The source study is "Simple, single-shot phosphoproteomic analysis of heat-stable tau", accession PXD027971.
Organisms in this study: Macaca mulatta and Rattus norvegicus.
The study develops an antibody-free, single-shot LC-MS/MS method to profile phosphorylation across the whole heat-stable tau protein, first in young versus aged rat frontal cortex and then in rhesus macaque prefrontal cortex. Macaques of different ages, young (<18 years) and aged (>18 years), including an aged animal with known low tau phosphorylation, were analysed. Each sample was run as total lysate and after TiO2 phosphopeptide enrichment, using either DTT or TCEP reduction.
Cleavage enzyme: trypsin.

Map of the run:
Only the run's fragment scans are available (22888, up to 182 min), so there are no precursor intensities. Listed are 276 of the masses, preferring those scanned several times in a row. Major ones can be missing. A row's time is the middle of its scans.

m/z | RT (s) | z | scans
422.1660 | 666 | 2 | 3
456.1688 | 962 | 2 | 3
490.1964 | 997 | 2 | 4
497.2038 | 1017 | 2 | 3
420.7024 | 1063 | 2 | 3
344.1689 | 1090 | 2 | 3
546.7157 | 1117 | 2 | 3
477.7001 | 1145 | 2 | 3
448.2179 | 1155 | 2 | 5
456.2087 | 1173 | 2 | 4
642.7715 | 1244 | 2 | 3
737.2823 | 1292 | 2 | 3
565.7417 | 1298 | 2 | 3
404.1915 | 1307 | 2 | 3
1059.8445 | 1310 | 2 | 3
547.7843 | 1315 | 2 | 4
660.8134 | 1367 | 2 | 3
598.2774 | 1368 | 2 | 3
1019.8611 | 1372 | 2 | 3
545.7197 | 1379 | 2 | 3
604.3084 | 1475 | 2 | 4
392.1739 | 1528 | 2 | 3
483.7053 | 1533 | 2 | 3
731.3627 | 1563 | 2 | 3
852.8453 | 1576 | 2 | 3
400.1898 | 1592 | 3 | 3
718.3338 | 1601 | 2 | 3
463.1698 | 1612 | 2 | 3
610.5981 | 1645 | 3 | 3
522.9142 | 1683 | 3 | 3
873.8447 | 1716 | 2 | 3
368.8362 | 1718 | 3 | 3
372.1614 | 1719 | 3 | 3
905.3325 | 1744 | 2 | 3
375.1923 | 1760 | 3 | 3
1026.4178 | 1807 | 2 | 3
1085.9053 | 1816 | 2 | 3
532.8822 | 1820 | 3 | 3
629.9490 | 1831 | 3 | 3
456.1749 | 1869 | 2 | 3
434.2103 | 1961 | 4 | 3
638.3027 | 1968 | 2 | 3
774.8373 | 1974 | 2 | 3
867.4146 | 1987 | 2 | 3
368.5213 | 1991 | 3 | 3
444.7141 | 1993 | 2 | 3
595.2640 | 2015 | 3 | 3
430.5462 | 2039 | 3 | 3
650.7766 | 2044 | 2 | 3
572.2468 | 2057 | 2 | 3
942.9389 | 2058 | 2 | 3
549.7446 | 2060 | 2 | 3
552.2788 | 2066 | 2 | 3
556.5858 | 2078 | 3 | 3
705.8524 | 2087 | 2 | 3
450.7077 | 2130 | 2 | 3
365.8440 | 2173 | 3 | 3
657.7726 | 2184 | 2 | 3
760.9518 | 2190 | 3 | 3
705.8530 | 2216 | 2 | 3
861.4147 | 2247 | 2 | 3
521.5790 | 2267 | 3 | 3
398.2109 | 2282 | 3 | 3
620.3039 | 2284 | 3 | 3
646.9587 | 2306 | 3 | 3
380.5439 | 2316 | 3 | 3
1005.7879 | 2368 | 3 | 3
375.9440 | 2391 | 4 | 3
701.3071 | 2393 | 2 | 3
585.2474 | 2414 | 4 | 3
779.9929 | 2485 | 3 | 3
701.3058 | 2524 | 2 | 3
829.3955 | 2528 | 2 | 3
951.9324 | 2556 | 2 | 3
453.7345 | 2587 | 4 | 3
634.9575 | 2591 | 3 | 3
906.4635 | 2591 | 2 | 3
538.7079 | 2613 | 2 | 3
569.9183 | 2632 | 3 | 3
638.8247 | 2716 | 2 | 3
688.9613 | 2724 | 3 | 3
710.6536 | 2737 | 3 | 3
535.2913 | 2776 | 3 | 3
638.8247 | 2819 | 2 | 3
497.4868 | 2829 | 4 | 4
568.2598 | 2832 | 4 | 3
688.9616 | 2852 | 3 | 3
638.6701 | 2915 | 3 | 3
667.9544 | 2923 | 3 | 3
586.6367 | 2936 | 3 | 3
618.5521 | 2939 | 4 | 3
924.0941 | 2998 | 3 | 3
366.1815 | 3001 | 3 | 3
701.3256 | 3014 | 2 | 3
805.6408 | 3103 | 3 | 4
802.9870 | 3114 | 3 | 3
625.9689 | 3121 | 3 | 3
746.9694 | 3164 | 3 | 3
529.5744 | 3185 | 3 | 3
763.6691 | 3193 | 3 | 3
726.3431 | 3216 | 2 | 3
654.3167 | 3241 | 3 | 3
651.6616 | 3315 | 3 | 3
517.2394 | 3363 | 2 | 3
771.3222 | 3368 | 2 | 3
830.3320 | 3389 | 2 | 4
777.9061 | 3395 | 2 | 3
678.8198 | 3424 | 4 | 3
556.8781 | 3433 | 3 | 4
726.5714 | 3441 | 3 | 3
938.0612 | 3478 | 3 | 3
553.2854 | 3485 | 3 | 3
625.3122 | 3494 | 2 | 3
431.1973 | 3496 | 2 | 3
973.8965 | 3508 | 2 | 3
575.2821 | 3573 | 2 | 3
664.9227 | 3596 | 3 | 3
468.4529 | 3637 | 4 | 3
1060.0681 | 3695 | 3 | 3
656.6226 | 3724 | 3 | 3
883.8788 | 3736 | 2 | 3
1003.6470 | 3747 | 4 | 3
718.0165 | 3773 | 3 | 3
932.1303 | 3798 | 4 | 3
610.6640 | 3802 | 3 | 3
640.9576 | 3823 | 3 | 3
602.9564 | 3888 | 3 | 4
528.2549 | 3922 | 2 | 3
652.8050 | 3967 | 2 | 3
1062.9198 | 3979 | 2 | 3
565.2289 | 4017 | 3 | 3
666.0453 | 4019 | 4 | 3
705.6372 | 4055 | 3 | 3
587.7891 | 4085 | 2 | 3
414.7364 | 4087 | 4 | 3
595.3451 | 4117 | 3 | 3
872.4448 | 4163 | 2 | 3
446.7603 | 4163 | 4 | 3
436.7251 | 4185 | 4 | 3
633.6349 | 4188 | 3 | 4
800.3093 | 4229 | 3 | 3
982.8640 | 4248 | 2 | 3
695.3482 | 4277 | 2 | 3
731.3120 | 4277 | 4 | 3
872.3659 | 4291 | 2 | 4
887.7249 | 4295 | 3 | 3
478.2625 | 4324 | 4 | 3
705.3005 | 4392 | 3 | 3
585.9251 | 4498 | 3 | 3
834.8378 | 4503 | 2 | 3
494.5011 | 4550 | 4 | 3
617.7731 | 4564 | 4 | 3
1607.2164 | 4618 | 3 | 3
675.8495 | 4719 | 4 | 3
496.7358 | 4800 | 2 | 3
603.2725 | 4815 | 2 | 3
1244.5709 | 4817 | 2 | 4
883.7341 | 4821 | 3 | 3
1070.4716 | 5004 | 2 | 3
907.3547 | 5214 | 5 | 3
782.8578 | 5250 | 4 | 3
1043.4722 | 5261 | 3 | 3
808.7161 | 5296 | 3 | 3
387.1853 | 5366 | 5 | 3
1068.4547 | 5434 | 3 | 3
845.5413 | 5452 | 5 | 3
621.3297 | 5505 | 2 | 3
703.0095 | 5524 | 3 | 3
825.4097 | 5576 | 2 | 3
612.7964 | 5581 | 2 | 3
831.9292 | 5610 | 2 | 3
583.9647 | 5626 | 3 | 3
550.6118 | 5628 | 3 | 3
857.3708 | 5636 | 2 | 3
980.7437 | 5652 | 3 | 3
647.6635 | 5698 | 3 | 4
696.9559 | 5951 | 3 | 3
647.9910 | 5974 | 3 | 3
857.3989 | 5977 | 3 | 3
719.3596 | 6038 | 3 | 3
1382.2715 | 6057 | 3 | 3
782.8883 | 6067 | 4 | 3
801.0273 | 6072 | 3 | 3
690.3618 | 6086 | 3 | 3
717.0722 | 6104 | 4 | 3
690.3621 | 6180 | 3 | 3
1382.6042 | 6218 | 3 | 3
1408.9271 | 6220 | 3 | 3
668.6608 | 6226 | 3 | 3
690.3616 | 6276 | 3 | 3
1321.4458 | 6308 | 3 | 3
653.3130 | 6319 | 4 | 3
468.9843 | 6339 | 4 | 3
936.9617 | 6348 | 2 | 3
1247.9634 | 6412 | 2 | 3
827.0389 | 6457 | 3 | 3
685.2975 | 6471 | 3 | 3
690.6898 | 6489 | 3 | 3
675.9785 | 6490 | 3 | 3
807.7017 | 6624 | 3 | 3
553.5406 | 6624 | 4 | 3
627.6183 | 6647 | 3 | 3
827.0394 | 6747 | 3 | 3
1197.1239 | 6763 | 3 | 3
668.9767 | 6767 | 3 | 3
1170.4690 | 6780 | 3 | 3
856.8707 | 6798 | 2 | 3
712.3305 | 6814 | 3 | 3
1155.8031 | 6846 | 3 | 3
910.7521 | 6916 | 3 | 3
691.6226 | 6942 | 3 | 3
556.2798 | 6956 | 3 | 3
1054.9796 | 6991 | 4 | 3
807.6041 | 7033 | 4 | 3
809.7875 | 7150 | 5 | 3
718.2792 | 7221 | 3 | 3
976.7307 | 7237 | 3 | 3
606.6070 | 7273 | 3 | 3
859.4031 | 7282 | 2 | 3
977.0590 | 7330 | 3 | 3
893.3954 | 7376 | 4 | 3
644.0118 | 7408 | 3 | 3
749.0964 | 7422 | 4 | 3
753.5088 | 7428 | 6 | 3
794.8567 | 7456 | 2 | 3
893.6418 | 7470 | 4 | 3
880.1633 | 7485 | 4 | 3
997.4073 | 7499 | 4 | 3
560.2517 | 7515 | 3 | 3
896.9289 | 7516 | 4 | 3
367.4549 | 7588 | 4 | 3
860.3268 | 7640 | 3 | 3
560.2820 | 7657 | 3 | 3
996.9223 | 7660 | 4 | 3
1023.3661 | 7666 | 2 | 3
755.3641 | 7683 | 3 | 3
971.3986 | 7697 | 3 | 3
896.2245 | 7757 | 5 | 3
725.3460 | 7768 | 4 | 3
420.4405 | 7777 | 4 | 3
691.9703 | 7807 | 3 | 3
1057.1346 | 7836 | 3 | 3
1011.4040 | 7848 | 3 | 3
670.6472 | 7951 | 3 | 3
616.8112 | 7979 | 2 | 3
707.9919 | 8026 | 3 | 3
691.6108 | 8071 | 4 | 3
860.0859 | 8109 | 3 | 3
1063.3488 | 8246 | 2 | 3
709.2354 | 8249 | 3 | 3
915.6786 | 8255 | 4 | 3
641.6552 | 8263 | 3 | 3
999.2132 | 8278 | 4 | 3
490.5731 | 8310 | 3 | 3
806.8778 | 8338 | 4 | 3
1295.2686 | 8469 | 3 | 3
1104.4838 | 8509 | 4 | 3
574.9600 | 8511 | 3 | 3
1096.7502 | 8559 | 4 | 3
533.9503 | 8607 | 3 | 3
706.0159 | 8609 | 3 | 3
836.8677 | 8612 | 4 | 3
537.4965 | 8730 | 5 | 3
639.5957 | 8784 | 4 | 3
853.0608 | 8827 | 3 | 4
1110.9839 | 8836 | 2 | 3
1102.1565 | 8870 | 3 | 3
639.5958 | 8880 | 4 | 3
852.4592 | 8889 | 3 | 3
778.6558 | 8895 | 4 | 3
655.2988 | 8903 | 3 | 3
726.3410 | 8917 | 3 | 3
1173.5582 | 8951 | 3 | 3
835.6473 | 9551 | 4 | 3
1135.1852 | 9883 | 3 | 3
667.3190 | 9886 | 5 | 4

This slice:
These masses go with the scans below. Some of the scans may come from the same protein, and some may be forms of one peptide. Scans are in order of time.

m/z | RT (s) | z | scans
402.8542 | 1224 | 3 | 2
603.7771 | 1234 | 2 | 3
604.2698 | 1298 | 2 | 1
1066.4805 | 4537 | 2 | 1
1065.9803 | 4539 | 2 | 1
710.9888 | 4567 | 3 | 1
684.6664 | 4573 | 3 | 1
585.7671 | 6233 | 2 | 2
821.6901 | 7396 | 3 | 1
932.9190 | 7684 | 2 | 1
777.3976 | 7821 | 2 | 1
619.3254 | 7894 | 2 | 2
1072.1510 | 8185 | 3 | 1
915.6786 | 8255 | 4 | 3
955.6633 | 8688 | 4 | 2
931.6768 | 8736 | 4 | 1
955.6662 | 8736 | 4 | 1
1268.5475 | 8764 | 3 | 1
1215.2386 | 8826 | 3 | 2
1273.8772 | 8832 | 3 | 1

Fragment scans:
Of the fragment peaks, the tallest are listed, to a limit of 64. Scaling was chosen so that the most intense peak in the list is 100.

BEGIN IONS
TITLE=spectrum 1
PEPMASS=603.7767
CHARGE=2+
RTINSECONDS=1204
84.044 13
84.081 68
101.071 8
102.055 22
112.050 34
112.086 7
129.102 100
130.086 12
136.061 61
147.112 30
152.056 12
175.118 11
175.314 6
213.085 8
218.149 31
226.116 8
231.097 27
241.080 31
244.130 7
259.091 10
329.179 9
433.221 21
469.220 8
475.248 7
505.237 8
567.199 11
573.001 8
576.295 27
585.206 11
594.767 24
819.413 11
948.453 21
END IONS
Fragment assignments:
147.112  y(1) +K
218.149  y(2) +A
475.248  y(4) +EQ
576.295  y(5) +T
819.413  y(7) +DK
948.453  y(8) +E
259.091  b(2) +EE
129.102  y(1)-H2O
130.086  y(1)-NH3
329.179  y(3)-NH3
241.080  b(2)-H2O
102.055  a(1)
231.097  a(2)
594.767  p-H2O 2+
84.044  Imm-E-H2O
84.081  Imm-K-NH3
101.071  Imm-Q
Suggested sequence: EEEDKTEQAK [99%]
Protein: Microtubule-associated protein 2 (Map2, P15146, Rattus norvegicus)

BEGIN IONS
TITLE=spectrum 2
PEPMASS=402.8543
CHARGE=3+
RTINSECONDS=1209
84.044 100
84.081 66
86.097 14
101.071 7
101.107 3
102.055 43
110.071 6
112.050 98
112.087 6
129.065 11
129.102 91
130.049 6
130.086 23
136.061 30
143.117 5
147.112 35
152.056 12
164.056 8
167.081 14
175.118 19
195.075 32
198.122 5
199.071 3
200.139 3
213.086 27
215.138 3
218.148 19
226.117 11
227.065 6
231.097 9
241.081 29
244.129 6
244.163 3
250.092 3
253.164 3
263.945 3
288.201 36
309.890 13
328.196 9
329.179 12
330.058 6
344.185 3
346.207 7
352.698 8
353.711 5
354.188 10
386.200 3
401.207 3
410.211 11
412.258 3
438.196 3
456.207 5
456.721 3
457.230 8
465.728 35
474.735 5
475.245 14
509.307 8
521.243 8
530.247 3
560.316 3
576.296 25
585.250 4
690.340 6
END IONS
The same neutral mass as scan 1, in a different charge state and at about the same time. The peaks in common include scan 1's y(1), y(2), y(4) and y(5).
Fragment assignments:
147.112  y(1) +K
218.148  y(2) +A
346.207  y(3) +Q
475.245  y(4) +E
576.296  y(5) +T
352.698  y(6) 2+ +K
410.211  y(7) 2+ +D
474.735  y(8) 2+ +E
129.102  y(1)-H2O
130.086  y(1)-NH3
200.139  y(2)-H2O
328.196  y(3)-H2O
329.179  y(3)-NH3
344.185  y(6)-NH3 2+
401.207  y(7)-H2O 2+
465.728  y(8)-H2O 2+
530.247  y(9)-H2O 2+
241.081  b(2)-H2O
102.055  a(1)
231.097  a(2)
84.044  Imm-E-H2O
84.081  Imm-K-NH3
101.071  Imm-Q
101.107  Imm-K
Suggested sequence: EEEDKTEQAK [99%]
Protein: Microtubule-associated protein 2 (Map2, P15146, Rattus norvegicus)

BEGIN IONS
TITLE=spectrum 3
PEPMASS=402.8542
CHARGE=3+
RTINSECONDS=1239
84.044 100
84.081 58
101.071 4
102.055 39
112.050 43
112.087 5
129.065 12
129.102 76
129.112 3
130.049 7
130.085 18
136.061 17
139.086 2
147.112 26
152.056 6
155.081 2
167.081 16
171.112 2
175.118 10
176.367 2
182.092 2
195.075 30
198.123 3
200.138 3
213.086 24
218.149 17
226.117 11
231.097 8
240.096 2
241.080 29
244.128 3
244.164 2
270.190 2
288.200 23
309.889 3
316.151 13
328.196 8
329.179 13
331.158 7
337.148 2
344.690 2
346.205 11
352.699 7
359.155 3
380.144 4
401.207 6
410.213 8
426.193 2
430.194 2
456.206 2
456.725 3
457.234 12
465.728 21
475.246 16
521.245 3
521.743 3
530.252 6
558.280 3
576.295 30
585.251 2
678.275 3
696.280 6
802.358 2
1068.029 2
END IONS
Same precursor as scan 2. Recurring here: that scan's y(1), y(2), y(3), y(4), y(5), y(6) 2+ and y(7) 2+.
Fragment assignments:
147.112  y(1) +K
218.149  y(2) +A
346.205  y(3) +Q
475.246  y(4) +E
576.295  y(5) +T
352.699  y(6) 2+ +K
410.213  y(7) 2+ +D
129.102  y(1)-H2O
130.085  y(1)-NH3
200.138  y(2)-H2O
328.196  y(3)-H2O
329.179  y(3)-NH3
457.234  y(4)-H2O
558.280  y(5)-H2O
401.207  y(7)-H2O 2+
465.728  y(8)-H2O 2+
530.252  y(9)-H2O 2+
241.080  b(2)-H2O
102.055  a(1)
231.097  a(2)
359.155  internal TEQ
84.044  Imm-E-H2O
84.081  Imm-K-NH3
101.071  Imm-Q
Suggested sequence: EEEDKTEQAK [99%]
Protein: Microtubule-associated protein 2 (Map2, P15146, Rattus norvegicus)

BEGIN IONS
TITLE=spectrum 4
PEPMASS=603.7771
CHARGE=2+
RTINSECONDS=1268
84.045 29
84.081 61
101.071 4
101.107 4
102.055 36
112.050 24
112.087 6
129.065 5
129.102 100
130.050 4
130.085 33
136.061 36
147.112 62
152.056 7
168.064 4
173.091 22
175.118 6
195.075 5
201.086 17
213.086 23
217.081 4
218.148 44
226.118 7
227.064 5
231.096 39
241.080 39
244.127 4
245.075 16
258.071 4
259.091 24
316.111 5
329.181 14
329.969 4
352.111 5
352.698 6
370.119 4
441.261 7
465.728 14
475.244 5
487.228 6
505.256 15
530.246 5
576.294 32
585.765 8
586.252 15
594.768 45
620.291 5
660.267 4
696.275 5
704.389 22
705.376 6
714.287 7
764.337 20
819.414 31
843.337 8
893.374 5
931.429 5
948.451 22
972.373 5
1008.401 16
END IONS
The same precursor as scan 1. The peaks in common include scan 1's b(2), y(1), y(2), y(4), y(5), y(7) and y(8).
Fragment assignments:
147.112  y(1) +K
218.148  y(2) +A
475.244  y(4) +EQ
576.294  y(5) +T
704.389  y(6) +K
352.698  y(6) 2+
819.414  y(7) +D
948.451  y(8) +E
259.091  b(2) +EE
129.102  y(1)-H2O
130.085  y(1)-NH3
329.181  y(3)-NH3
931.429  y(8)-NH3
465.728  y(8)-H2O 2+
530.246  y(9)-H2O 2+
241.080  b(2)-H2O
370.119  b(3)-H2O
714.287  b(6)-H2O
843.337  b(7)-H2O
972.373  b(8)-NH3
102.055  a(1)
231.096  a(2)
594.768  p-H2O 2+
217.081  internal ED-CO
227.064  internal ED-H2O
244.127  internal DK
245.075  internal ED
84.045  Imm-E-H2O
84.081  Imm-K-NH3
101.071  Imm-Q
101.107  Imm-K
Suggested sequence: EEEDKTEQAK [99%]
Protein: Microtubule-associated protein 2 (Map2, P15146, Rattus norvegicus)
Further peaks fit a co-eluting peptide: AEDEGSTEEGGK, charge 2, m/z 604.75; its peaks: b(2) 201.086, b(3) 316.111, y(8) 764.337, y(9) 893.374, y(10) 1008.401

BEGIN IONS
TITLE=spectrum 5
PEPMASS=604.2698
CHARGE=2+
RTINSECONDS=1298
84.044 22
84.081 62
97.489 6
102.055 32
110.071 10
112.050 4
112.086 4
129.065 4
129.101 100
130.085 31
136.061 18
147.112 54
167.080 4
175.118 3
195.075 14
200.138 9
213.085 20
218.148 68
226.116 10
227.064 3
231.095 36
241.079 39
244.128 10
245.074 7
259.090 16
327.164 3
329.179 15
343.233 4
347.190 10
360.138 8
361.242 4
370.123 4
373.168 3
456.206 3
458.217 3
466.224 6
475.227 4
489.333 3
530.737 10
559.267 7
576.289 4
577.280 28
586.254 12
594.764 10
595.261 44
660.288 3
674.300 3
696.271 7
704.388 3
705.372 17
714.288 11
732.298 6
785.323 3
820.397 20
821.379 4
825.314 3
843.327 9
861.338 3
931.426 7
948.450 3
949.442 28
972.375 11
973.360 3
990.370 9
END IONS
Against scan 2, this peptide measures about 0.98 Da heavier. Shared peaks include scan 2's y(1) and y(2). Moved by the same mass, divided by the ion's charge: scan 2's y(3) to 347.190, y(5) to 577.280, y(8) 2+ to 475.227.
Fragment assignments:
147.112  y(1) +K
218.148  y(2) +A
347.190  y(3) +Q[+0.9840]
577.280  y(5) +TE
705.372  y(6) +K
820.397  y(7) +D
949.442  y(8) +E
475.227  y(8) 2+
259.090  b(2) +EE
732.298  b(6)
861.338  b(7) +E
990.370  b(8) +Q[+0.9840]
129.101  y(1)-H2O
130.085  y(1)-NH3
200.138  y(2)-H2O
329.179  y(3)-H2O
458.217  y(4)-H2O
559.267  y(5)-H2O
931.426  y(8)-H2O
466.224  y(8)-H2O 2+
530.737  y(9)-H2O 2+
241.079  b(2)-H2O
370.123  b(3)-H2O
714.288  b(6)-H2O
843.327  b(7)-H2O
972.375  b(8)-H2O
973.360  b(8)-NH3
102.055  a(1)
231.095  a(2)
360.138  a(3)
595.261  p-H2O 2+
227.064  internal ED-H2O
244.128  internal DK
245.074  internal ED
373.168  internal EDK
84.044  Imm-E-H2O
84.081  Imm-K-NH3
Suggested sequence: EEEDKTEQ[+0.9840]AK [99%]
Protein: Microtubule-associated protein 2 (Map2, P15146, Rattus norvegicus)

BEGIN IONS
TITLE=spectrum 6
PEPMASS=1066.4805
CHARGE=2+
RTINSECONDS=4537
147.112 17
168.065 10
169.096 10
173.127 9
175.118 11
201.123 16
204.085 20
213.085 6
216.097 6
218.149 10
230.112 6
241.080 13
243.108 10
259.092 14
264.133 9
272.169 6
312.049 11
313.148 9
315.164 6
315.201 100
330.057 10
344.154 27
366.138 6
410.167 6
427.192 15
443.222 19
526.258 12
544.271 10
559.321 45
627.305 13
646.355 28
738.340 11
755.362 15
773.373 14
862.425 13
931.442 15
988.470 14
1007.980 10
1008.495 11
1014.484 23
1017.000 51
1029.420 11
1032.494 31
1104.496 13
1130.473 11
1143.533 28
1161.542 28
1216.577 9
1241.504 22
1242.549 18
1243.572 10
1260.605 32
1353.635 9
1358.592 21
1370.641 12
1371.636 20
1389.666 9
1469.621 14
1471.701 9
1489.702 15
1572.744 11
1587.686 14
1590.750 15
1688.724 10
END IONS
Fragment assignments:
147.112  y(1) +K
218.149  y(2) +A
315.201  y(3) +P
559.321  y(5) +PF
646.355  y(6) +S
862.425  y(8) +SE
1029.420  y(9) +S[+79.9663]
1130.473  y(10) +T
1358.592  y(12) +VE
1587.686  y(14) +TQ
1688.724  y(15) +T
201.123  b(2) +VT
315.164  b(4) +GG
443.222  b(5) +Q
544.271  b(6) +T
773.373  b(8) +TQ
931.442  y(9)-H3PO4
1032.494  y(10)-H3PO4
1161.542  y(11)-H3PO4
1241.504  y(11)-H2O
1260.605  y(12)-H3PO4
1469.621  y(13)-NH3
1489.702  y(14)-H3PO4
1590.750  y(15)-H3PO4
526.258  b(6)-H2O
627.305  b(7)-H2O
755.362  b(8)-H2O
173.127  a(2)
1017.000  p-H3PO4 2+
169.096  internal PA
216.097  internal TGG
230.112  internal QT
243.108  internal GGQ
344.154  internal TGGQ
Suggested sequence: VTGGQTTQVETS[+79.9663]SESPFPAK picked at isotope +1 [95%]
Protein: Microtubule-associated protein 2 (Map2, P15146, Rattus norvegicus)

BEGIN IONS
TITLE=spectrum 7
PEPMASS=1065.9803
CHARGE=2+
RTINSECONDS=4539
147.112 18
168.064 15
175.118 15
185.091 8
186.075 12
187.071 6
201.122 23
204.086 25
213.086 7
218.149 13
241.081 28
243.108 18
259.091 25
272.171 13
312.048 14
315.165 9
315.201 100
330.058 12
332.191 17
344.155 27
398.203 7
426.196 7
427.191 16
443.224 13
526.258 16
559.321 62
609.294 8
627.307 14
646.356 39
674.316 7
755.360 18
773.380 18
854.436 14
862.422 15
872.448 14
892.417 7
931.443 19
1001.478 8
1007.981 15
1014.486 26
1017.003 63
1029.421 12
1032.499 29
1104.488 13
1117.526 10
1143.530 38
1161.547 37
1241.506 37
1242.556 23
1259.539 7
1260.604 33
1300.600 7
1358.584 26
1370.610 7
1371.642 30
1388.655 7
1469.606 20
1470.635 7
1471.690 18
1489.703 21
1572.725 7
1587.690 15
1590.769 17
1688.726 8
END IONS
Fragment assignments:
147.112  y(1) +K
218.149  y(2) +A
315.201  y(3) +P
559.321  y(5) +PF
646.356  y(6) +S
862.422  y(8) +SE
1029.421  y(9) +S[+79.9663]
1259.539  y(11) +ET
1358.584  y(12) +V
1587.690  y(14) +TQ
1688.726  y(15) +T
201.122  b(2) +VT
315.165  b(4) +GG
443.224  b(5) +Q
773.380  b(8) +TTQ
872.448  b(9) +V
1001.478  b(10) +E
931.443  y(9)-H3PO4
1032.499  y(10)-H3PO4
1161.547  y(11)-H3PO4
1241.506  y(11)-H2O
1260.604  y(12)-H3PO4
1388.655  y(13)-H3PO4
1469.606  y(13)-NH3
1489.703  y(14)-H3PO4
1590.769  y(15)-H3PO4
426.196  b(5)-NH3
526.258  b(6)-H2O
627.307  b(7)-H2O
755.360  b(8)-H2O
854.436  b(9)-H2O
1017.003  p-H3PO4 2+
185.091  internal SP
243.108  internal GGQ
344.155  internal TGGQ
Suggested sequence: VTGGQTTQVETS[+79.9663]SESPFPAK [95%]
Protein: Microtubule-associated protein 2 (Map2, P15146, Rattus norvegicus)

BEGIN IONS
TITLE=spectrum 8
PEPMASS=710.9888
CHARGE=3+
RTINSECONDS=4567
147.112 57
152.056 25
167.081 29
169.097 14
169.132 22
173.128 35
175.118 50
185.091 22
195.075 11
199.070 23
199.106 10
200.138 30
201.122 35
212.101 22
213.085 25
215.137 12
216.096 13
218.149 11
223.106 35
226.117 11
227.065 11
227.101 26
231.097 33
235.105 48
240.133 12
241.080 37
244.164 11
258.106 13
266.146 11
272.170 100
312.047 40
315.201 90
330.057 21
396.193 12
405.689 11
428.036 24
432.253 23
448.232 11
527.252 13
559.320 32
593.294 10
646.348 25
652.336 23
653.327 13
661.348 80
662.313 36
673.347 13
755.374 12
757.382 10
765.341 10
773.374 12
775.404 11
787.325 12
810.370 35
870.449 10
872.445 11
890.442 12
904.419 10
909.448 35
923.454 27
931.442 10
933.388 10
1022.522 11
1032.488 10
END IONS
Fragment assignments:
147.112  y(1) +K
218.149  y(2) +A
315.201  y(3) +P
559.320  y(5) +PF
646.348  y(6) +S
201.122  b(2) +VT
773.374  b(8)
872.445  b(9) +V
200.138  y(2)-H2O
757.382  y(7)-H2O
931.442  y(9)-H3PO4
1032.488  y(10)-H3PO4
240.133  b(3)-H2O
173.128  a(2)
216.096  internal TGG
Suggested sequence: VTGGQTTQVETS[+79.9663]SESPFPAK [40%] / VTGGQTTQVETSS[+79.9663]ESPFPAK [35%] / VTGGQTTQVET[+79.9663]SSESPFPAK [25%]
Same sequence; the site is what is uncertain.
Protein: Microtubule-associated protein 2 (Map2, P15146, Rattus norvegicus)

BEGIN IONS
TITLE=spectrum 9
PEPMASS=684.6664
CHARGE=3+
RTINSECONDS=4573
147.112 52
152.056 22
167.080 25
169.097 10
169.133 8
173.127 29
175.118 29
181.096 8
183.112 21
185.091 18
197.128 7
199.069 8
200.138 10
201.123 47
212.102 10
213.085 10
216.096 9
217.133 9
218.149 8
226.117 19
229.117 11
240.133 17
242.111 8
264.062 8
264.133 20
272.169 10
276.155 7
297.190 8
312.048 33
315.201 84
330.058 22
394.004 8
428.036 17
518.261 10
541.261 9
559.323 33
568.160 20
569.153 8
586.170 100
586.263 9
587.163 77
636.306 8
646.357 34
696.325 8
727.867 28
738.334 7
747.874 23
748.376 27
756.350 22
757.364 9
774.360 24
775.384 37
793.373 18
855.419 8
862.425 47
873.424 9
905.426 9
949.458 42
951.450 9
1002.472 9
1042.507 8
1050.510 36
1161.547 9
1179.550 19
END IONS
Compared with scan 7, this peptide measures about 78.97 Da lighter. The peaks in common include that scan's b(2), y(1), y(2), y(3), y(5), y(6) and y(8).
Fragment assignments:
147.112  y(1) +K
218.149  y(2) +A
315.201  y(3) +P
559.323  y(5) +PF
646.357  y(6) +S
862.425  y(8) +SE
949.458  y(9) +S
1050.510  y(10) +T
1179.550  y(11) +E
201.123  b(2) +VT
774.360  b(8)
873.424  b(9) +V
1002.472  b(10) +E
200.138  y(2)-H2O
297.190  y(3)-H2O
1161.547  y(11)-H2O
183.112  b(2)-H2O
240.133  b(3)-H2O
756.350  b(8)-H2O
855.419  b(9)-H2O
173.127  a(2)
167.080  internal SP-H2O
169.097  internal PA
185.091  internal SP
216.096  internal TGG
229.117  internal Q[+0.9840]V
Suggested sequence: VTGGQTTQ[+0.9840]VETSSESPFPAK [60%] / VTGGQ[+0.9840]TTQVETSSESPFPAK [40%]
Same sequence; the site is what is uncertain.
Protein: Microtubule-associated protein 2 (Map2, P15146, Rattus norvegicus)

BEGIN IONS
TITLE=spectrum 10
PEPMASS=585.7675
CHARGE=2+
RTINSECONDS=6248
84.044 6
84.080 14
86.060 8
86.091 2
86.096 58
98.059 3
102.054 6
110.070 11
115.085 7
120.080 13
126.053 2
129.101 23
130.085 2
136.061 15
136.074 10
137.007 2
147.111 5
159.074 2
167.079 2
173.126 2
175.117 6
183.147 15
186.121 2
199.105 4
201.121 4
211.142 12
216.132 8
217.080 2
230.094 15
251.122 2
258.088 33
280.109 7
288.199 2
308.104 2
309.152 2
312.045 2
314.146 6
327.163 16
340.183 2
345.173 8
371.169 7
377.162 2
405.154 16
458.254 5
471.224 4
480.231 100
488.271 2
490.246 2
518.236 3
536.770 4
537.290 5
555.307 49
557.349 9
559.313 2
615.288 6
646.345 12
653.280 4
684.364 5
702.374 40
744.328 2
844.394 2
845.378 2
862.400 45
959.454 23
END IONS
Fragment assignments:
147.111  y(1) +K
653.280  y(5)
211.142  b(2) +IP
371.169  b(3) +C[+57.0215]
518.236  b(4) +F
615.288  b(5) +P
129.101  y(1)-H2O
130.085  y(1)-NH3
216.132  y(2)-H3PO4
345.173  y(3)-H3PO4
458.254  y(4)-H3PO4
555.307  y(5)-H3PO4
702.374  y(6)-H3PO4
862.400  y(7)-H3PO4
959.454  y(8)-H3PO4
480.231  y(8)-H3PO4 2+
183.147  a(2)
536.770  p-H3PO4 2+
230.094  internal PC[+57.0215]-CO
258.088  internal PC[+57.0215]
280.109  internal C[+57.0215]F-CO
308.104  internal C[+57.0215]F
340.183  internal PIE
405.154  internal PC[+57.0215]F
744.328  internal PC[+57.0215]FPIE
84.044  Imm-E-H2O
84.080  Imm-K-NH3
86.096  Imm-L/I
102.054  Imm-E
120.080  Imm-F
Suggested sequence: IPC[+57.0215]FPIES[+79.9663]K [99%]
Protein: Microtubule-associated protein 2 (Map2, P15146, Rattus norvegicus)

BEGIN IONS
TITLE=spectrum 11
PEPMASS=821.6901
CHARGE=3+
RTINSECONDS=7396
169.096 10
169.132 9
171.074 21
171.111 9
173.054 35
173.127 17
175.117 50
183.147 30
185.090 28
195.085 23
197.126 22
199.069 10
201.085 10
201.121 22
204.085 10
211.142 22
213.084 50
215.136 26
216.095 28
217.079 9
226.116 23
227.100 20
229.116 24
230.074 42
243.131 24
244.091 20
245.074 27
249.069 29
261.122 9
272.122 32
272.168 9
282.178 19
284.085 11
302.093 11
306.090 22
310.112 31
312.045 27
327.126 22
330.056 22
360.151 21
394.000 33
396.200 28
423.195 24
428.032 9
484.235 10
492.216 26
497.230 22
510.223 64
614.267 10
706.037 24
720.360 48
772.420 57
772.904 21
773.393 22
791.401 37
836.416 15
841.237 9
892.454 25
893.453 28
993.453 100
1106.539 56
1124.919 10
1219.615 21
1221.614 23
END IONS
Fragment assignments:
249.069  y(2) +DD
306.090  y(3) +G
841.237  y(8)
195.085  b(2) +GH
310.112  b(3) +D
423.195  b(4) +L
510.223  b(5) +S
720.360  b(7) +PL
791.401  b(8) +A
396.200  b(8) 2+
993.453  b(10) +SD
497.230  b(10) 2+
1106.539  b(11) +I
1219.615  b(12) +L
492.216  b(5)-H2O
773.393  b(8)-H2O
282.178  internal PLA
284.085  internal DEG-H2O
302.093  internal DEG
484.235  internal PLASD
Suggested sequence: GHDLSPLASDILTNTSGSM[+15.9949]DEGDD [99%]
Protein: Microtubule-associated protein 2 (Map2, P15146, Rattus norvegicus)

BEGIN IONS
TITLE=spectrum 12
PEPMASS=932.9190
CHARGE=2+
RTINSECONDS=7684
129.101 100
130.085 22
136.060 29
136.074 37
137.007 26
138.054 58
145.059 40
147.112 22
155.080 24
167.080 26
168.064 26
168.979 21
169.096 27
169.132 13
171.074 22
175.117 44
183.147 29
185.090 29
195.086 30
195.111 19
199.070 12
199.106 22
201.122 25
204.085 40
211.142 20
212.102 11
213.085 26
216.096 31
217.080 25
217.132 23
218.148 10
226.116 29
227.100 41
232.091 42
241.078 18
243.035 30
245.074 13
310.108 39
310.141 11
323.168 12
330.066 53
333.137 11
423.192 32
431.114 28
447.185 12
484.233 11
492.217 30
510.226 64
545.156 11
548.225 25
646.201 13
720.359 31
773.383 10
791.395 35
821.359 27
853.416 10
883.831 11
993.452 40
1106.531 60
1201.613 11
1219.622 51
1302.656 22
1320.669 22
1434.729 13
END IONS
Against scan 11, the neutral mass is about 598.23 Da lighter. Recurring here: that scan's b(3), b(4), b(5), b(7), b(8), b(10), b(11) and b(12).
Fragment assignments:
243.035  y(2) +GS[+79.9663]
330.066  y(3) +S
431.114  y(4) +T
545.156  y(5) +N
646.201  y(6) +T
195.086  b(2) +GH
310.108  b(3) +D
423.192  b(4) +L
510.226  b(5) +S
720.359  b(7) +PL
791.395  b(8) +A
993.452  b(10) +SD
1106.531  b(11) +I
1219.622  b(12) +L
1320.669  b(13) +T
145.059  y(2)-H3PO4
232.091  y(3)-H3PO4
333.137  y(4)-H3PO4
447.185  y(5)-H3PO4
548.225  y(6)-H3PO4
492.217  b(5)-H2O
773.383  b(8)-H2O
1201.613  b(12)-H2O
1302.656  b(13)-H2O
167.080  internal SP-H2O
183.147  internal PL-CO
185.090  internal SP
201.122  internal LS
211.142  internal PL
216.096  internal TN
484.233  internal PLASD
Suggested sequence: GHDLSPLASDILTNTSGS[+79.9663] [90%] / GHDLSPLASDILTNTS[+79.9663]GS [5%]
Same sequence; the site is what is uncertain.
Protein: Microtubule-associated protein 2 (Map2, P15146, Rattus norvegicus)

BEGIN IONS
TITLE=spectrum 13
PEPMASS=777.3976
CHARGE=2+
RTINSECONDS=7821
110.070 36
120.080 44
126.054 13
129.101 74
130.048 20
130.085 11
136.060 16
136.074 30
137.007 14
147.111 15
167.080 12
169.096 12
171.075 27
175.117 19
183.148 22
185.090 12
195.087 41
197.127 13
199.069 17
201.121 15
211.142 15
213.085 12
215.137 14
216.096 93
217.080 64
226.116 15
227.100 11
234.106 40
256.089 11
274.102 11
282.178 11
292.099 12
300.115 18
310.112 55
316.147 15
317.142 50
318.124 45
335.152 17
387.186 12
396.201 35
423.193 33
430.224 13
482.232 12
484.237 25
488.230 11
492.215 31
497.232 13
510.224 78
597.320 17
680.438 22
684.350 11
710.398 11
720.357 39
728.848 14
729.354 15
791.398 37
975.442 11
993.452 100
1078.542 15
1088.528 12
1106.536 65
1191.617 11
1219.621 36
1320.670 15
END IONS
Compared with scan 12, this peptide measures about 311.04 Da lighter. The peaks in common include that scan's b(4), b(5), b(7), b(8), b(10), b(11), b(12) and b(13). Moved by the same mass: scan 12's y(5) to 234.106 (y(2) here), y(6) to 335.152 (y(3) here).
Fragment assignments:
234.106  y(2) +NT
335.152  y(3) +T
195.087  b(2) +GH
310.112  b(3) +D
423.193  b(4) +L
510.224  b(5) +S
720.357  b(7) +PL
791.398  b(8) +A
396.201  b(8) 2+
993.452  b(10) +SD
497.232  b(10) 2+
1106.536  b(11) +I
1219.621  b(12) +L
1320.670  b(13) +T
216.096  y(2)-H2O
217.080  y(2)-NH3
317.142  y(3)-H2O
318.124  y(3)-NH3
430.224  y(4)-H2O
292.099  b(3)-H2O
492.215  b(5)-H2O
975.442  b(10)-H2O
488.230  b(10)-H2O 2+
1088.528  b(11)-H2O
482.232  a(5)
1078.542  a(11)
1191.617  a(12)
167.080  internal SP-H2O
183.148  internal PL-CO
185.090  internal SP
197.127  internal LT-H2O
201.121  internal LS
211.142  internal PL
215.137  internal LT
256.089  internal ASD-H2O
274.102  internal ASD
282.178  internal PLA
316.147  internal DLS
387.186  internal LASD
484.237  internal PLASD
597.320  internal PLASDI
110.070  Imm-H
Suggested sequence: GHDLSPLASDILTNT [99%]
Protein: Microtubule-associated protein 2 (Map2, P15146, Rattus norvegicus)

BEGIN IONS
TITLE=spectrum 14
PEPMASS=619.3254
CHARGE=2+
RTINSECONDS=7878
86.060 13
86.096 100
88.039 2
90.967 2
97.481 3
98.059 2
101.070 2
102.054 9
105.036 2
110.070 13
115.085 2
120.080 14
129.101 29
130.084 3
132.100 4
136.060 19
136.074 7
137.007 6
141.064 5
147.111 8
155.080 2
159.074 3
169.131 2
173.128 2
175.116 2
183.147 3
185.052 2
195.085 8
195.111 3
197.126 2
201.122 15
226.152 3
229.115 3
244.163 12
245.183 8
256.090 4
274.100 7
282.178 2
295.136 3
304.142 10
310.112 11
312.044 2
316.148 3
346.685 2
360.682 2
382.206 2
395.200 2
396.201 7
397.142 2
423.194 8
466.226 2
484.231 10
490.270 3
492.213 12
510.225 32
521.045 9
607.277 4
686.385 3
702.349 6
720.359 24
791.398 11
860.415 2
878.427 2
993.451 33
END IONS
Relative to scan 13, the neutral mass is about 316.14 Da lighter. Recurring here: scan 13's b(2), b(3), b(4), b(5), b(7), b(8), b(8) 2+ and b(10).
Fragment assignments:
132.100  y(1) +L
245.183  y(2) +I
195.085  b(2) +GH
310.112  b(3) +D
423.194  b(4) +L
510.225  b(5) +S
607.277  b(6) +P
304.142  b(6) 2+
720.359  b(7) +L
360.682  b(7) 2+
791.398  b(8) +A
396.201  b(8) 2+
878.427  b(9) +S
993.451  b(10) +D
492.213  b(5)-H2O
295.136  b(6)-H2O 2+
702.349  b(7)-H2O
860.415  b(9)-H2O
395.200  a(4)
141.064  internal AS-H2O
159.074  internal AS
173.128  internal LS-CO
201.122  internal LS
229.115  internal DL
256.090  internal ASD-H2O
274.100  internal ASD
282.178  internal PLA
316.148  internal DLS
484.231  internal PLASD
86.096  Imm-L/I
88.039  Imm-D
110.070  Imm-H
Suggested sequence: GHDLSPLASDIL [99%]
Protein: Microtubule-associated protein 2 (Map2, P15146, Rattus norvegicus)

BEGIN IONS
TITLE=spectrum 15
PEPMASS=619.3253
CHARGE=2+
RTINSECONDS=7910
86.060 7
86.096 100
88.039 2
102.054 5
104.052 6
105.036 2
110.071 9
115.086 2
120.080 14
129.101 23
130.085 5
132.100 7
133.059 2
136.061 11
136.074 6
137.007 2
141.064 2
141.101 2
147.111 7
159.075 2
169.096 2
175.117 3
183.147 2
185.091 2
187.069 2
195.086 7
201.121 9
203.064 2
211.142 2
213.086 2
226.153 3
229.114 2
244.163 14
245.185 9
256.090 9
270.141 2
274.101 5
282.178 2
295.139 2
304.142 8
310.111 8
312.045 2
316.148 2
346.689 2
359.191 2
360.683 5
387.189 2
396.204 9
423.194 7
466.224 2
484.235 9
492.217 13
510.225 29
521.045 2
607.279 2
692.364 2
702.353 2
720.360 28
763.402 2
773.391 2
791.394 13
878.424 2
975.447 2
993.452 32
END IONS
The same precursor as scan 14. Shared peaks include that scan's b(7), b(7) 2+, b(8), b(8) 2+, b(9), b(10), y(1) and y(2).
Fragment assignments:
132.100  y(1) +L
245.185  y(2) +I
195.086  b(2) +GH
310.111  b(3) +D
423.194  b(4) +L
510.225  b(5) +S
607.279  b(6) +P
304.142  b(6) 2+
720.360  b(7) +L
360.683  b(7) 2+
791.394  b(8) +A
396.204  b(8) 2+
878.424  b(9) +S
993.452  b(10) +D
492.217  b(5)-H2O
295.139  b(6)-H2O 2+
702.353  b(7)-H2O
773.391  b(8)-H2O
975.447  b(10)-H2O
692.364  a(7)
763.402  a(8)
141.064  internal AS-H2O
159.075  internal AS
183.147  internal PL-CO
185.091  internal SP
201.121  internal LS
203.064  internal SD
211.142  internal PL
229.114  internal DL
256.090  internal ASD-H2O
274.101  internal ASD
282.178  internal PLA
316.148  internal DLS
484.235  internal PLASD
86.096  Imm-L/I
88.039  Imm-D
110.071  Imm-H
Suggested sequence: GHDLSPLASDIL [99%]
Protein: Microtubule-associated protein 2 (Map2, P15146, Rattus norvegicus)

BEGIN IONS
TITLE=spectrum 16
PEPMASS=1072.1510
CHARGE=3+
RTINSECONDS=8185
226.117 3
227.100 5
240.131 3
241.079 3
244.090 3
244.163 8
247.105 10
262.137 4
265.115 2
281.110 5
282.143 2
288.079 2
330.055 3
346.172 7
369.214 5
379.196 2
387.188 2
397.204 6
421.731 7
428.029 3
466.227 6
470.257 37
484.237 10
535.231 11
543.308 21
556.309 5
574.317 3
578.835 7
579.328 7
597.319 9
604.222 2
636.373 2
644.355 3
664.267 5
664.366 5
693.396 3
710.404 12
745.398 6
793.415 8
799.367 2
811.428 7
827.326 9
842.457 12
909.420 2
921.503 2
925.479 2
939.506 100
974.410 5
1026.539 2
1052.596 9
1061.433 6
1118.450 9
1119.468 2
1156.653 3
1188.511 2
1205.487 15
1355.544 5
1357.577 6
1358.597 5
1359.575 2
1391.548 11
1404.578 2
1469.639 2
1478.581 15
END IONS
Fragment assignments:
543.308  y(5)
644.355  y(6) +T
745.398  y(7) +T
842.457  y(8) +P
421.731  y(8) 2+
939.506  y(9) +P
470.257  y(9) 2+
1052.596  y(10) +L
369.214  b(4)
484.237  b(5) +D
597.319  b(6) +I
710.404  b(7) +L
1026.539  b(10) +TNT
921.503  y(9)-H2O
974.410  y(18)-NH3 2+
1357.577  y(25)-NH3 2+
466.227  b(5)-H2O
288.079  internal GDD
397.204  internal PPTT
Suggested sequence: PLASDILTNTS[+79.9663]GSMDEGDDYLPPTTPAVEK [40%] / PLASDILTNTSGS[+79.9663]MDEGDDYLPPTTPAVEK [35%] / PLASDILTNTSGSMDEGDDY[+79.9663]LPPTTPAVEK [10%]
Same sequence; the site is what is uncertain.
Protein: Microtubule-associated protein 2 (Map2, P15146, Rattus norvegicus)

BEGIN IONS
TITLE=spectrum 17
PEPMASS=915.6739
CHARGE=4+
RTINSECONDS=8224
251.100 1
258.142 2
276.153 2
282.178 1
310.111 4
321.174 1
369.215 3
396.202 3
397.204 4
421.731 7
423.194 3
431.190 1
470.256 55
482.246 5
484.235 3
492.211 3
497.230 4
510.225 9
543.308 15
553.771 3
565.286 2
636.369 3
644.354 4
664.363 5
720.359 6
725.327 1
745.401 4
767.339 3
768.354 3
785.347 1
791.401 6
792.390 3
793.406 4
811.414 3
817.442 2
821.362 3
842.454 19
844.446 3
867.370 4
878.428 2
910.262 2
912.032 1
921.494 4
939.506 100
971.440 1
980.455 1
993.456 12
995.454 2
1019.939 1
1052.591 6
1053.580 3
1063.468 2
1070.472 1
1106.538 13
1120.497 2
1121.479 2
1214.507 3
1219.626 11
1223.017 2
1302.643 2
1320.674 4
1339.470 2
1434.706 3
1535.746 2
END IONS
Compared with scan 11, this peptide measures about 1196.62 Da heavier. The peaks in common include scan 11's b(5), b(7), b(8), b(8) 2+, b(10), b(10) 2+, b(11) and b(12).
Fragment assignments:
276.153  y(2) +EK
543.308  y(5) +PAV
644.354  y(6) +T
745.401  y(7) +T
842.454  y(8) +P
421.731  y(8) 2+
939.506  y(9) +P
470.256  y(9) 2+
1052.591  y(10) +L
310.111  b(3) +GHD
423.194  b(4) +L
510.225  b(5) +S
720.359  b(7) +PL
791.401  b(8) +A
396.202  b(8) 2+
878.428  b(9) +S
993.456  b(10) +D
497.230  b(10) 2+
1106.538  b(11) +I
553.771  b(11) 2+
1219.626  b(12) +L
1320.674  b(13) +T
1434.706  b(14) +N
1535.746  b(15) +T
1223.017  b(24) 2+
258.142  y(2)-H2O
921.494  y(9)-H2O
492.211  b(5)-H2O
1302.643  b(13)-H2O
1070.472  b(21)-H2O 2+
1214.507  b(24)-NH3 2+
282.178  internal PLA
397.204  internal PPTT
484.235  internal PLASD
Suggested sequence: GHDLSPLASDILTNTSGSM[+15.9949]DEGDDYLPPTTPAVEK [90%]
Protein: Microtubule-associated protein 2 (Map2, P15146, Rattus norvegicus)

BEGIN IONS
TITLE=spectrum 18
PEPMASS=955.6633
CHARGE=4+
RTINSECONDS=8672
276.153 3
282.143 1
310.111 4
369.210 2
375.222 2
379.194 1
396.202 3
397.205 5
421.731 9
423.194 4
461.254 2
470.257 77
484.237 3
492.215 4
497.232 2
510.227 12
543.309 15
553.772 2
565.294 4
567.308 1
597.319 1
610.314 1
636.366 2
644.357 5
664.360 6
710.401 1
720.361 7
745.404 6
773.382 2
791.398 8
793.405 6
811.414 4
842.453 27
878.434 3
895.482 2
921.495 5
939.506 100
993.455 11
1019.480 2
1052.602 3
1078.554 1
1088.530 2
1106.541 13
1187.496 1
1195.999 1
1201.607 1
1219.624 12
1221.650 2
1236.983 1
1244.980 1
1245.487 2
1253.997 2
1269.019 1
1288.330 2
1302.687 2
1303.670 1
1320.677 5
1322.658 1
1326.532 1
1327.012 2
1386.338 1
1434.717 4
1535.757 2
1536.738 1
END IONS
Against scan 17, this peptide measures about 159.96 Da heavier. Recurring here: that scan's y(5), y(6), y(7), y(8), y(8) 2+, y(9), y(9) 2+ and y(10).
Fragment assignments:
276.153  y(2) +EK
375.222  y(3) +V
543.309  y(5) +PA
644.357  y(6) +T
745.404  y(7) +T
842.453  y(8) +P
421.731  y(8) 2+
939.506  y(9) +P
470.257  y(9) 2+
1052.602  y(10) +L
310.111  b(3) +GHD
423.194  b(4) +L
510.227  b(5) +S
720.361  b(7) +PL
791.398  b(8) +A
396.202  b(8) 2+
878.434  b(9) +S
993.455  b(10) +D
497.232  b(10) 2+
1106.541  b(11) +I
553.772  b(11) 2+
1219.624  b(12) +L
610.314  b(12) 2+
1320.677  b(13) +T
1434.717  b(14) +N
1535.757  b(15) +T
921.495  y(9)-H2O
461.254  y(9)-H2O 2+
492.215  b(5)-H2O
773.382  b(8)-H2O
1088.530  b(11)-H2O
1201.607  b(12)-H2O
1253.997  b(24)-H3PO4 2+
369.210  internal SPLA
397.205  internal PPTT
484.237  internal PLASD
565.294  internal PPTTPA
567.308  internal PTTPAV
597.319  internal PLASDI
Suggested sequence: GHDLSPLASDILTNTS[+79.9663]GS[+79.9663]M[+15.9949]DEGDDYLPPTTPAVEK [60%] / GHDLSPLASDILTNTS[+79.9663]GSM[+15.9949]DEGDDY[+79.9663]LPPTTPAVEK [15%] / GHDLSPLASDILTNTSGS[+79.9663]M[+15.9949]DEGDDY[+79.9663]LPPTTPAVEK [10%]
Same sequence; the site is what is uncertain.
Protein: Microtubule-associated protein 2 (Map2, P15146, Rattus norvegicus)

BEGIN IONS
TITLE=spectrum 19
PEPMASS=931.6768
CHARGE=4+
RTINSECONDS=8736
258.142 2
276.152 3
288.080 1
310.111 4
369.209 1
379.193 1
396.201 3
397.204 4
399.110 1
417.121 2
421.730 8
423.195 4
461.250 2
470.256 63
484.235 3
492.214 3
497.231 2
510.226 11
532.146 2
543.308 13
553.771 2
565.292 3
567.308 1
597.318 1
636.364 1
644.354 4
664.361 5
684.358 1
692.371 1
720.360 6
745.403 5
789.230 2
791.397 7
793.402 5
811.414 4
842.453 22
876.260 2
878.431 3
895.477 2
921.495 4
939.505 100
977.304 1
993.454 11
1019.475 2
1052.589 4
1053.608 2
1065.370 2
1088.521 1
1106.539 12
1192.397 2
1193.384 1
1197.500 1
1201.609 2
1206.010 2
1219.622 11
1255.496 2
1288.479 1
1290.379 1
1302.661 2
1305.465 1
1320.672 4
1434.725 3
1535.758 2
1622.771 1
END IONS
Compared with scan 12, this peptide measures about 1858.85 Da heavier. Recurring here: scan 12's b(4), b(5), b(7), b(8), b(10), b(11), b(12) and b(13).
Fragment assignments:
276.152  y(2) +EK
543.308  y(5) +PAV
644.354  y(6) +T
745.403  y(7) +T
842.453  y(8) +P
421.730  y(8) 2+
939.505  y(9) +P
470.256  y(9) 2+
1052.589  y(10) +L
310.111  b(3) +GHD
423.195  b(4) +L
510.226  b(5) +S
720.360  b(7) +PL
791.397  b(8) +A
396.201  b(8) 2+
878.431  b(9) +S
993.454  b(10) +D
497.231  b(10) 2+
1106.539  b(11) +I
553.771  b(11) 2+
1219.622  b(12) +L
1320.672  b(13) +T
1535.758  b(15) +NT
258.142  y(2)-H2O
921.495  y(9)-H2O
461.250  y(9)-H2O 2+
492.214  b(5)-H2O
1088.521  b(11)-H2O
1201.609  b(12)-H2O
1302.661  b(13)-H2O
1206.010  b(24)-H3PO4 2+
692.371  a(7)
288.080  internal GDD
369.209  internal SPLA
397.204  internal PPTT
417.121  internal DEGD
484.235  internal PLASD
565.292  internal PPTTPA
567.308  internal PTTPAV
597.318  internal PLASDI
Suggested sequence: GHDLSPLASDILTNTSGS[+79.9663]MDEGDDYLPPTTPAVEK [55%] / GHDLSPLASDILTNTS[+79.9663]GSMDEGDDYLPPTTPAVEK [30%]
Same sequence; the site is what is uncertain.
Protein: Microtubule-associated protein 2 (Map2, P15146, Rattus norvegicus)

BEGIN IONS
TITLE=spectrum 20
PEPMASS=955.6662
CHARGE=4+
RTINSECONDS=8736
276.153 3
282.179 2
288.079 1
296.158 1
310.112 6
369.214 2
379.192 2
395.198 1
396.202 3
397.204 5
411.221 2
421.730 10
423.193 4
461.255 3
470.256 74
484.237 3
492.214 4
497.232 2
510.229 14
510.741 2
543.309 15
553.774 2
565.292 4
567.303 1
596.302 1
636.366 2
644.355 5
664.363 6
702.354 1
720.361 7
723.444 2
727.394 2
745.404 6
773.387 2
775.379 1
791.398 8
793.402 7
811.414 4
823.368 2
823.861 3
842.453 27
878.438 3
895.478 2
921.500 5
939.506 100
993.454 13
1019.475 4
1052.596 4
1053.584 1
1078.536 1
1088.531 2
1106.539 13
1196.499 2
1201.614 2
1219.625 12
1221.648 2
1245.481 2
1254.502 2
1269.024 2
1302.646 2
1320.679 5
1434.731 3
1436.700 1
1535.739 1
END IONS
Fragment assignments:
276.153  y(2) +EK
543.309  y(5) +PAV
644.355  y(6) +T
745.404  y(7) +T
842.453  y(8) +P
421.730  y(8) 2+
939.506  y(9) +P
470.256  y(9) 2+
1052.596  y(10) +L
310.112  b(3) +GHD
423.193  b(4) +L
510.229  b(5) +S
720.361  b(7) +PL
791.398  b(8) +A
396.202  b(8) 2+
878.438  b(9) +S
993.454  b(10) +D
497.232  b(10) 2+
1106.539  b(11) +I
553.774  b(11) 2+
1219.625  b(12) +L
1320.679  b(13) +T
727.394  y(7)-H2O
921.500  y(9)-H2O
461.255  y(9)-H2O 2+
492.214  b(5)-H2O
702.354  b(7)-H2O
773.387  b(8)-H2O
1088.531  b(11)-H2O
1201.614  b(12)-H2O
1302.646  b(13)-H2O
395.198  a(4)
1078.536  a(11)
282.179  internal PLA
288.079  internal GDD
296.158  internal PPT
397.204  internal PPTT
484.237  internal PLASD
565.292  internal PPTTPA
Suggested sequence: GHDLSPLASDILTNTS[+79.9663]GS[+79.9663]M[+15.9949]DEGDDYLPPTTPAVEK [40%] / GHDLSPLASDILTNTS[+79.9663]GSM[+15.9949]DEGDDY[+79.9663]LPPTTPAVEK [15%] / GHDLSPLASDILTNTSGS[+79.9663]M[+15.9949]DEGDDY[+79.9663]LPPTTPAVEK [15%] / GHDLSPLASDILTNT[+79.9663]S[+79.9663]GSM[+15.9949]DEGDDYLPPTTPAVEK [10%]
Same sequence; the site is what is uncertain.
Protein: Microtubule-associated protein 2 (Map2, P15146, Rattus norvegicus), if the peptide is right

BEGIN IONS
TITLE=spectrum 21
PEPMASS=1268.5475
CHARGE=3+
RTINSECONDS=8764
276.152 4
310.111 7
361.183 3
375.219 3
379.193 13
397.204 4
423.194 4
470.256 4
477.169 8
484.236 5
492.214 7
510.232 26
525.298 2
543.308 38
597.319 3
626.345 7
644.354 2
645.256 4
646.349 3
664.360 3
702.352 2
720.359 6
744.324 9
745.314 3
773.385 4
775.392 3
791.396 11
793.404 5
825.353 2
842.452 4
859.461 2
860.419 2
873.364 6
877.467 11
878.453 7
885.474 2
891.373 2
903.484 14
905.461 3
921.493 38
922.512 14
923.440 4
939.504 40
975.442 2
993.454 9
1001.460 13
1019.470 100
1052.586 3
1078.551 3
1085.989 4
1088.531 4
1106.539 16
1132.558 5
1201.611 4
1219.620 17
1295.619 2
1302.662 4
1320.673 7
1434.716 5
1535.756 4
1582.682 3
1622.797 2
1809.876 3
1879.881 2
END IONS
Fragment assignments:
276.152  y(2) +EK
375.219  y(3) +V
543.308  y(5) +PA
644.354  y(6) +T
842.452  y(8) +PT
939.504  y(9) +P
470.256  y(9) 2+
1052.586  y(10) +L
1295.619  y(11) +Y[+79.9663]
1582.682  y(14) +GDD
310.111  b(3) +GHD
423.194  b(4) +L
720.359  b(7) +SPL
791.396  b(8) +A
993.454  b(10) +SD
1106.539  b(11) +I
1219.620  b(12) +L
1320.673  b(13) +T
1434.716  b(14) +N
1535.756  b(15) +T
1622.797  b(16) +S
525.298  y(5)-H2O
626.345  y(6)-H2O
921.493  y(9)-H2O
492.214  b(5)-H2O
702.352  b(7)-H2O
773.385  b(8)-H2O
860.419  b(9)-H2O
975.442  b(10)-H2O
1088.531  b(11)-H2O
1201.611  b(12)-H2O
1302.662  b(13)-H2O
1879.881  b(19)-H3PO4
397.204  internal PPTT
484.236  internal PLASD
597.319  internal PLASDI
Suggested sequence: GHDLSPLASDILTNTSGS[+79.9663]MDEGDDY[+79.9663]LPPTTPAVEK [40%] / GHDLSPLASDILTNTSGS[+79.9663]MDEGDDYLPPTT[+79.9663]PAVEK [20%] / GHDLSPLASDILTNTSGS[+79.9663]MDEGDDYLPPT[+79.9663]TPAVEK [15%] / GHDLSPLASDILTNTS[+79.9663]GSMDEGDDY[+79.9663]LPPTTPAVEK [10%]
Same sequence; the site is what is uncertain.
Protein: Microtubule-associated protein 2 (Map2, P15146, Rattus norvegicus)

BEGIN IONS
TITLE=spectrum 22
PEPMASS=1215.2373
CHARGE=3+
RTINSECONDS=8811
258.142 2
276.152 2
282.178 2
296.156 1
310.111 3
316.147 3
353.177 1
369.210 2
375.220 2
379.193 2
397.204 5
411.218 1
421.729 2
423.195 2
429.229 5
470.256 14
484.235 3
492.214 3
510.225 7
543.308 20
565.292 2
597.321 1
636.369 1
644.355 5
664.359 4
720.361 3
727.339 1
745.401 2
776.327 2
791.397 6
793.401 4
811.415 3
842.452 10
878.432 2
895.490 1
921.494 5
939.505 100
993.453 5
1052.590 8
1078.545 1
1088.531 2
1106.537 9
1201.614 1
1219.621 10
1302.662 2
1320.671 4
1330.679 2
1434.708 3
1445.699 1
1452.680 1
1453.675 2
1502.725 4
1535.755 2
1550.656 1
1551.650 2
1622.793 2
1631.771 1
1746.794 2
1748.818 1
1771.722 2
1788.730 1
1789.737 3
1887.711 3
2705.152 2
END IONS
Compared with scan 17, the neutral mass is about 15.98 Da lighter. Shared peaks include that scan's y(5), y(6), y(7), y(8), y(8) 2+, y(9), y(9) 2+ and y(10).
Fragment assignments:
276.152  y(2) +EK
375.220  y(3) +V
543.308  y(5) +PA
644.355  y(6) +T
745.401  y(7) +T
842.452  y(8) +P
421.729  y(8) 2+
939.505  y(9) +P
470.256  y(9) 2+
1052.590  y(10) +L
1330.679  y(12) +DY
1445.699  y(13) +D
1502.725  y(14) +G
1631.771  y(15) +E
1746.794  y(16) +D
310.111  b(3) +GHD
423.195  b(4) +L
510.225  b(5) +S
720.361  b(7) +PL
791.397  b(8) +A
878.432  b(9) +S
993.453  b(10) +D
1106.537  b(11) +I
1219.621  b(12) +L
1320.671  b(13) +T
1434.708  b(14) +N
1535.755  b(15) +T
1622.793  b(16) +S
2705.152  b(26)
258.142  y(2)-H2O
429.229  y(4)-NH3
921.494  y(9)-H2O
492.214  b(5)-H2O
1088.531  b(11)-H2O
1201.614  b(12)-H2O
1302.662  b(13)-H2O
1748.818  b(18)-H2O
1078.545  a(11)
282.178  internal PLA
296.156  internal PPT
316.147  internal DLS
369.210  internal SPLA
397.204  internal PPTT
484.235  internal PLASD
565.292  internal PPTTPA
597.321  internal PLASDI
Suggested sequence: GHDLSPLASDILTNTSGSMDEGDDYLPPTTPAVEK [99%]
Protein: Microtubule-associated protein 2 (Map2, P15146, Rattus norvegicus)

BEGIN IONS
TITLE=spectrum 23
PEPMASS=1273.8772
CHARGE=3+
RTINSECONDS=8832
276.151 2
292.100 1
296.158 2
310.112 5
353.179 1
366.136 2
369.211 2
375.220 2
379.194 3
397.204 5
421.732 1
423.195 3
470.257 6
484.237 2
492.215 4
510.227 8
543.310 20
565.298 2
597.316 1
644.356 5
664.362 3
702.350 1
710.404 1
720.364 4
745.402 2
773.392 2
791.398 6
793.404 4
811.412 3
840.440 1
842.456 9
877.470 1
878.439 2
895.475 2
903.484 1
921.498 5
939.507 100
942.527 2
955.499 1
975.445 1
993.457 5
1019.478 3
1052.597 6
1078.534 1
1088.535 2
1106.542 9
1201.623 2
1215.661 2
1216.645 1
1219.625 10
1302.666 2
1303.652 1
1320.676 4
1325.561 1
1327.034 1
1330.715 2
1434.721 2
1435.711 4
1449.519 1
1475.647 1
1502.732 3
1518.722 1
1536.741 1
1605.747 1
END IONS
Against scan 17, this peptide measures about 159.94 Da heavier. The peaks in common include scan 17's y(5), y(6), y(7), y(8), y(8) 2+, y(9), y(9) 2+ and y(10).
Fragment assignments:
276.151  y(2) +EK
375.220  y(3) +V
543.310  y(5) +PA
644.356  y(6) +T
745.402  y(7) +T
842.456  y(8) +P
421.732  y(8) 2+
939.507  y(9) +P
470.257  y(9) 2+
1052.597  y(10) +L
1215.661  y(11) +Y
1502.732  y(14) +GDD
310.112  b(3) +GHD
423.195  b(4) +L
510.227  b(5) +S
720.364  b(7) +PL
791.398  b(8) +A
878.439  b(9) +S
993.457  b(10) +D
1106.542  b(11) +I
1219.625  b(12) +L
1320.676  b(13) +T
1434.721  b(14) +N
921.498  y(9)-H2O
292.100  b(3)-H2O
492.215  b(5)-H2O
702.350  b(7)-H2O
773.392  b(8)-H2O
975.445  b(10)-H2O
1088.535  b(11)-H2O
1201.623  b(12)-H2O
1302.666  b(13)-H2O
1518.722  b(15)-NH3
296.158  internal PPT
369.211  internal SPLA
397.204  internal PPTT
484.237  internal PLASD
565.298  internal PPTTPA
597.316  internal PLASDI
Suggested sequence: GHDLSPLASDILTNTS[+79.9663]GS[+79.9663]M[+15.9949]DEGDDYLPPTTPAVEK [55%] / GHDLSPLASDILTNT[+79.9663]SGS[+79.9663]M[+15.9949]DEGDDYLPPTTPAVEK [20%] / GHDLSPLASDILTNT[+79.9663]S[+79.9663]GSM[+15.9949]DEGDDYLPPTTPAVEK [20%]
Same sequence; the site is what is uncertain.
Protein: Microtubule-associated protein 2 (Map2, P15146, Rattus norvegicus)

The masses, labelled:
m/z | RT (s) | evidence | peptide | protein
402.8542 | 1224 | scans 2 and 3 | EEEDKTEQAK | Map2
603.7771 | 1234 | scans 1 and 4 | EEEDKTEQAK | Map2
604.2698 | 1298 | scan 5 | EEEDKTEQ[+0.9840]AK | Map2
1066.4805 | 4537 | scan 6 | VTGGQTTQVETS[+79.9663]SESPFPAK picked at isotope +1 | Map2
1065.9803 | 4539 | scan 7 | VTGGQTTQVETS[+79.9663]SESPFPAK | Map2
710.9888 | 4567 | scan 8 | VTGGQTTQVETS[+79.9663]SESPFPAK (site uncertain) | Map2
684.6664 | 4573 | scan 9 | VTGGQTTQ[+0.9840]VETSSESPFPAK (site uncertain) | Map2
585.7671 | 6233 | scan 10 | IPC[+57.0215]FPIES[+79.9663]K | Map2
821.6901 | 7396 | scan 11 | GHDLSPLASDILTNTSGSM[+15.9949]DEGDD | Map2
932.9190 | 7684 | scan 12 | GHDLSPLASDILTNTSGS[+79.9663] (site uncertain) | Map2
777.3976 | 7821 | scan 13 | GHDLSPLASDILTNT | Map2
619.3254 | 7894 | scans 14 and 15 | GHDLSPLASDIL | Map2
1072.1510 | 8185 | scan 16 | PLASDILTNTS[+79.9663]GSMDEGDDYLPPTTPAVEK (site uncertain) | Map2
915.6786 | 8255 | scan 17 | GHDLSPLASDILTNTSGSM[+15.9949]DEGDDYLPPTTPAVEK | Map2
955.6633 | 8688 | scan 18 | GHDLSPLASDILTNTS[+79.9663]GS[+79.9663]M[+15.9949]DEGDDYLPPTTPAVEK (site uncertain) | Map2
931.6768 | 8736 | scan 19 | GHDLSPLASDILTNTSGS[+79.9663]MDEGDDYLPPTTPAVEK (site uncertain) | Map2
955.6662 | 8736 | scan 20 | GHDLSPLASDILTNTS[+79.9663]GS[+79.9663]M[+15.9949]DEGDDYLPPTTPAVEK (only a guess) | Map2, if the peptide is right
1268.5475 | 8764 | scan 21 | GHDLSPLASDILTNTSGS[+79.9663]MDEGDDY[+79.9663]LPPTTPAVEK (site uncertain) | Map2
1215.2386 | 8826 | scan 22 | GHDLSPLASDILTNTSGSMDEGDDYLPPTTPAVEK | Map2
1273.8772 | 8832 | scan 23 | GHDLSPLASDILTNTS[+79.9663]GS[+79.9663]M[+15.9949]DEGDDYLPPTTPAVEK (site uncertain) | Map2

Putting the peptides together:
- Scans 1, 2, 3, 4, 5, 6, 7, 8, 9, 10, 11, 12, 13, 14, 15, 16, 17, 18, 19, 21, 22 and 23: 9 peptides of Microtubule-associated protein 2 (Map2, P15146, Rattus norvegicus). These scans cover residues 724-797 of its 1861 residues. Scan 20 may belong here too.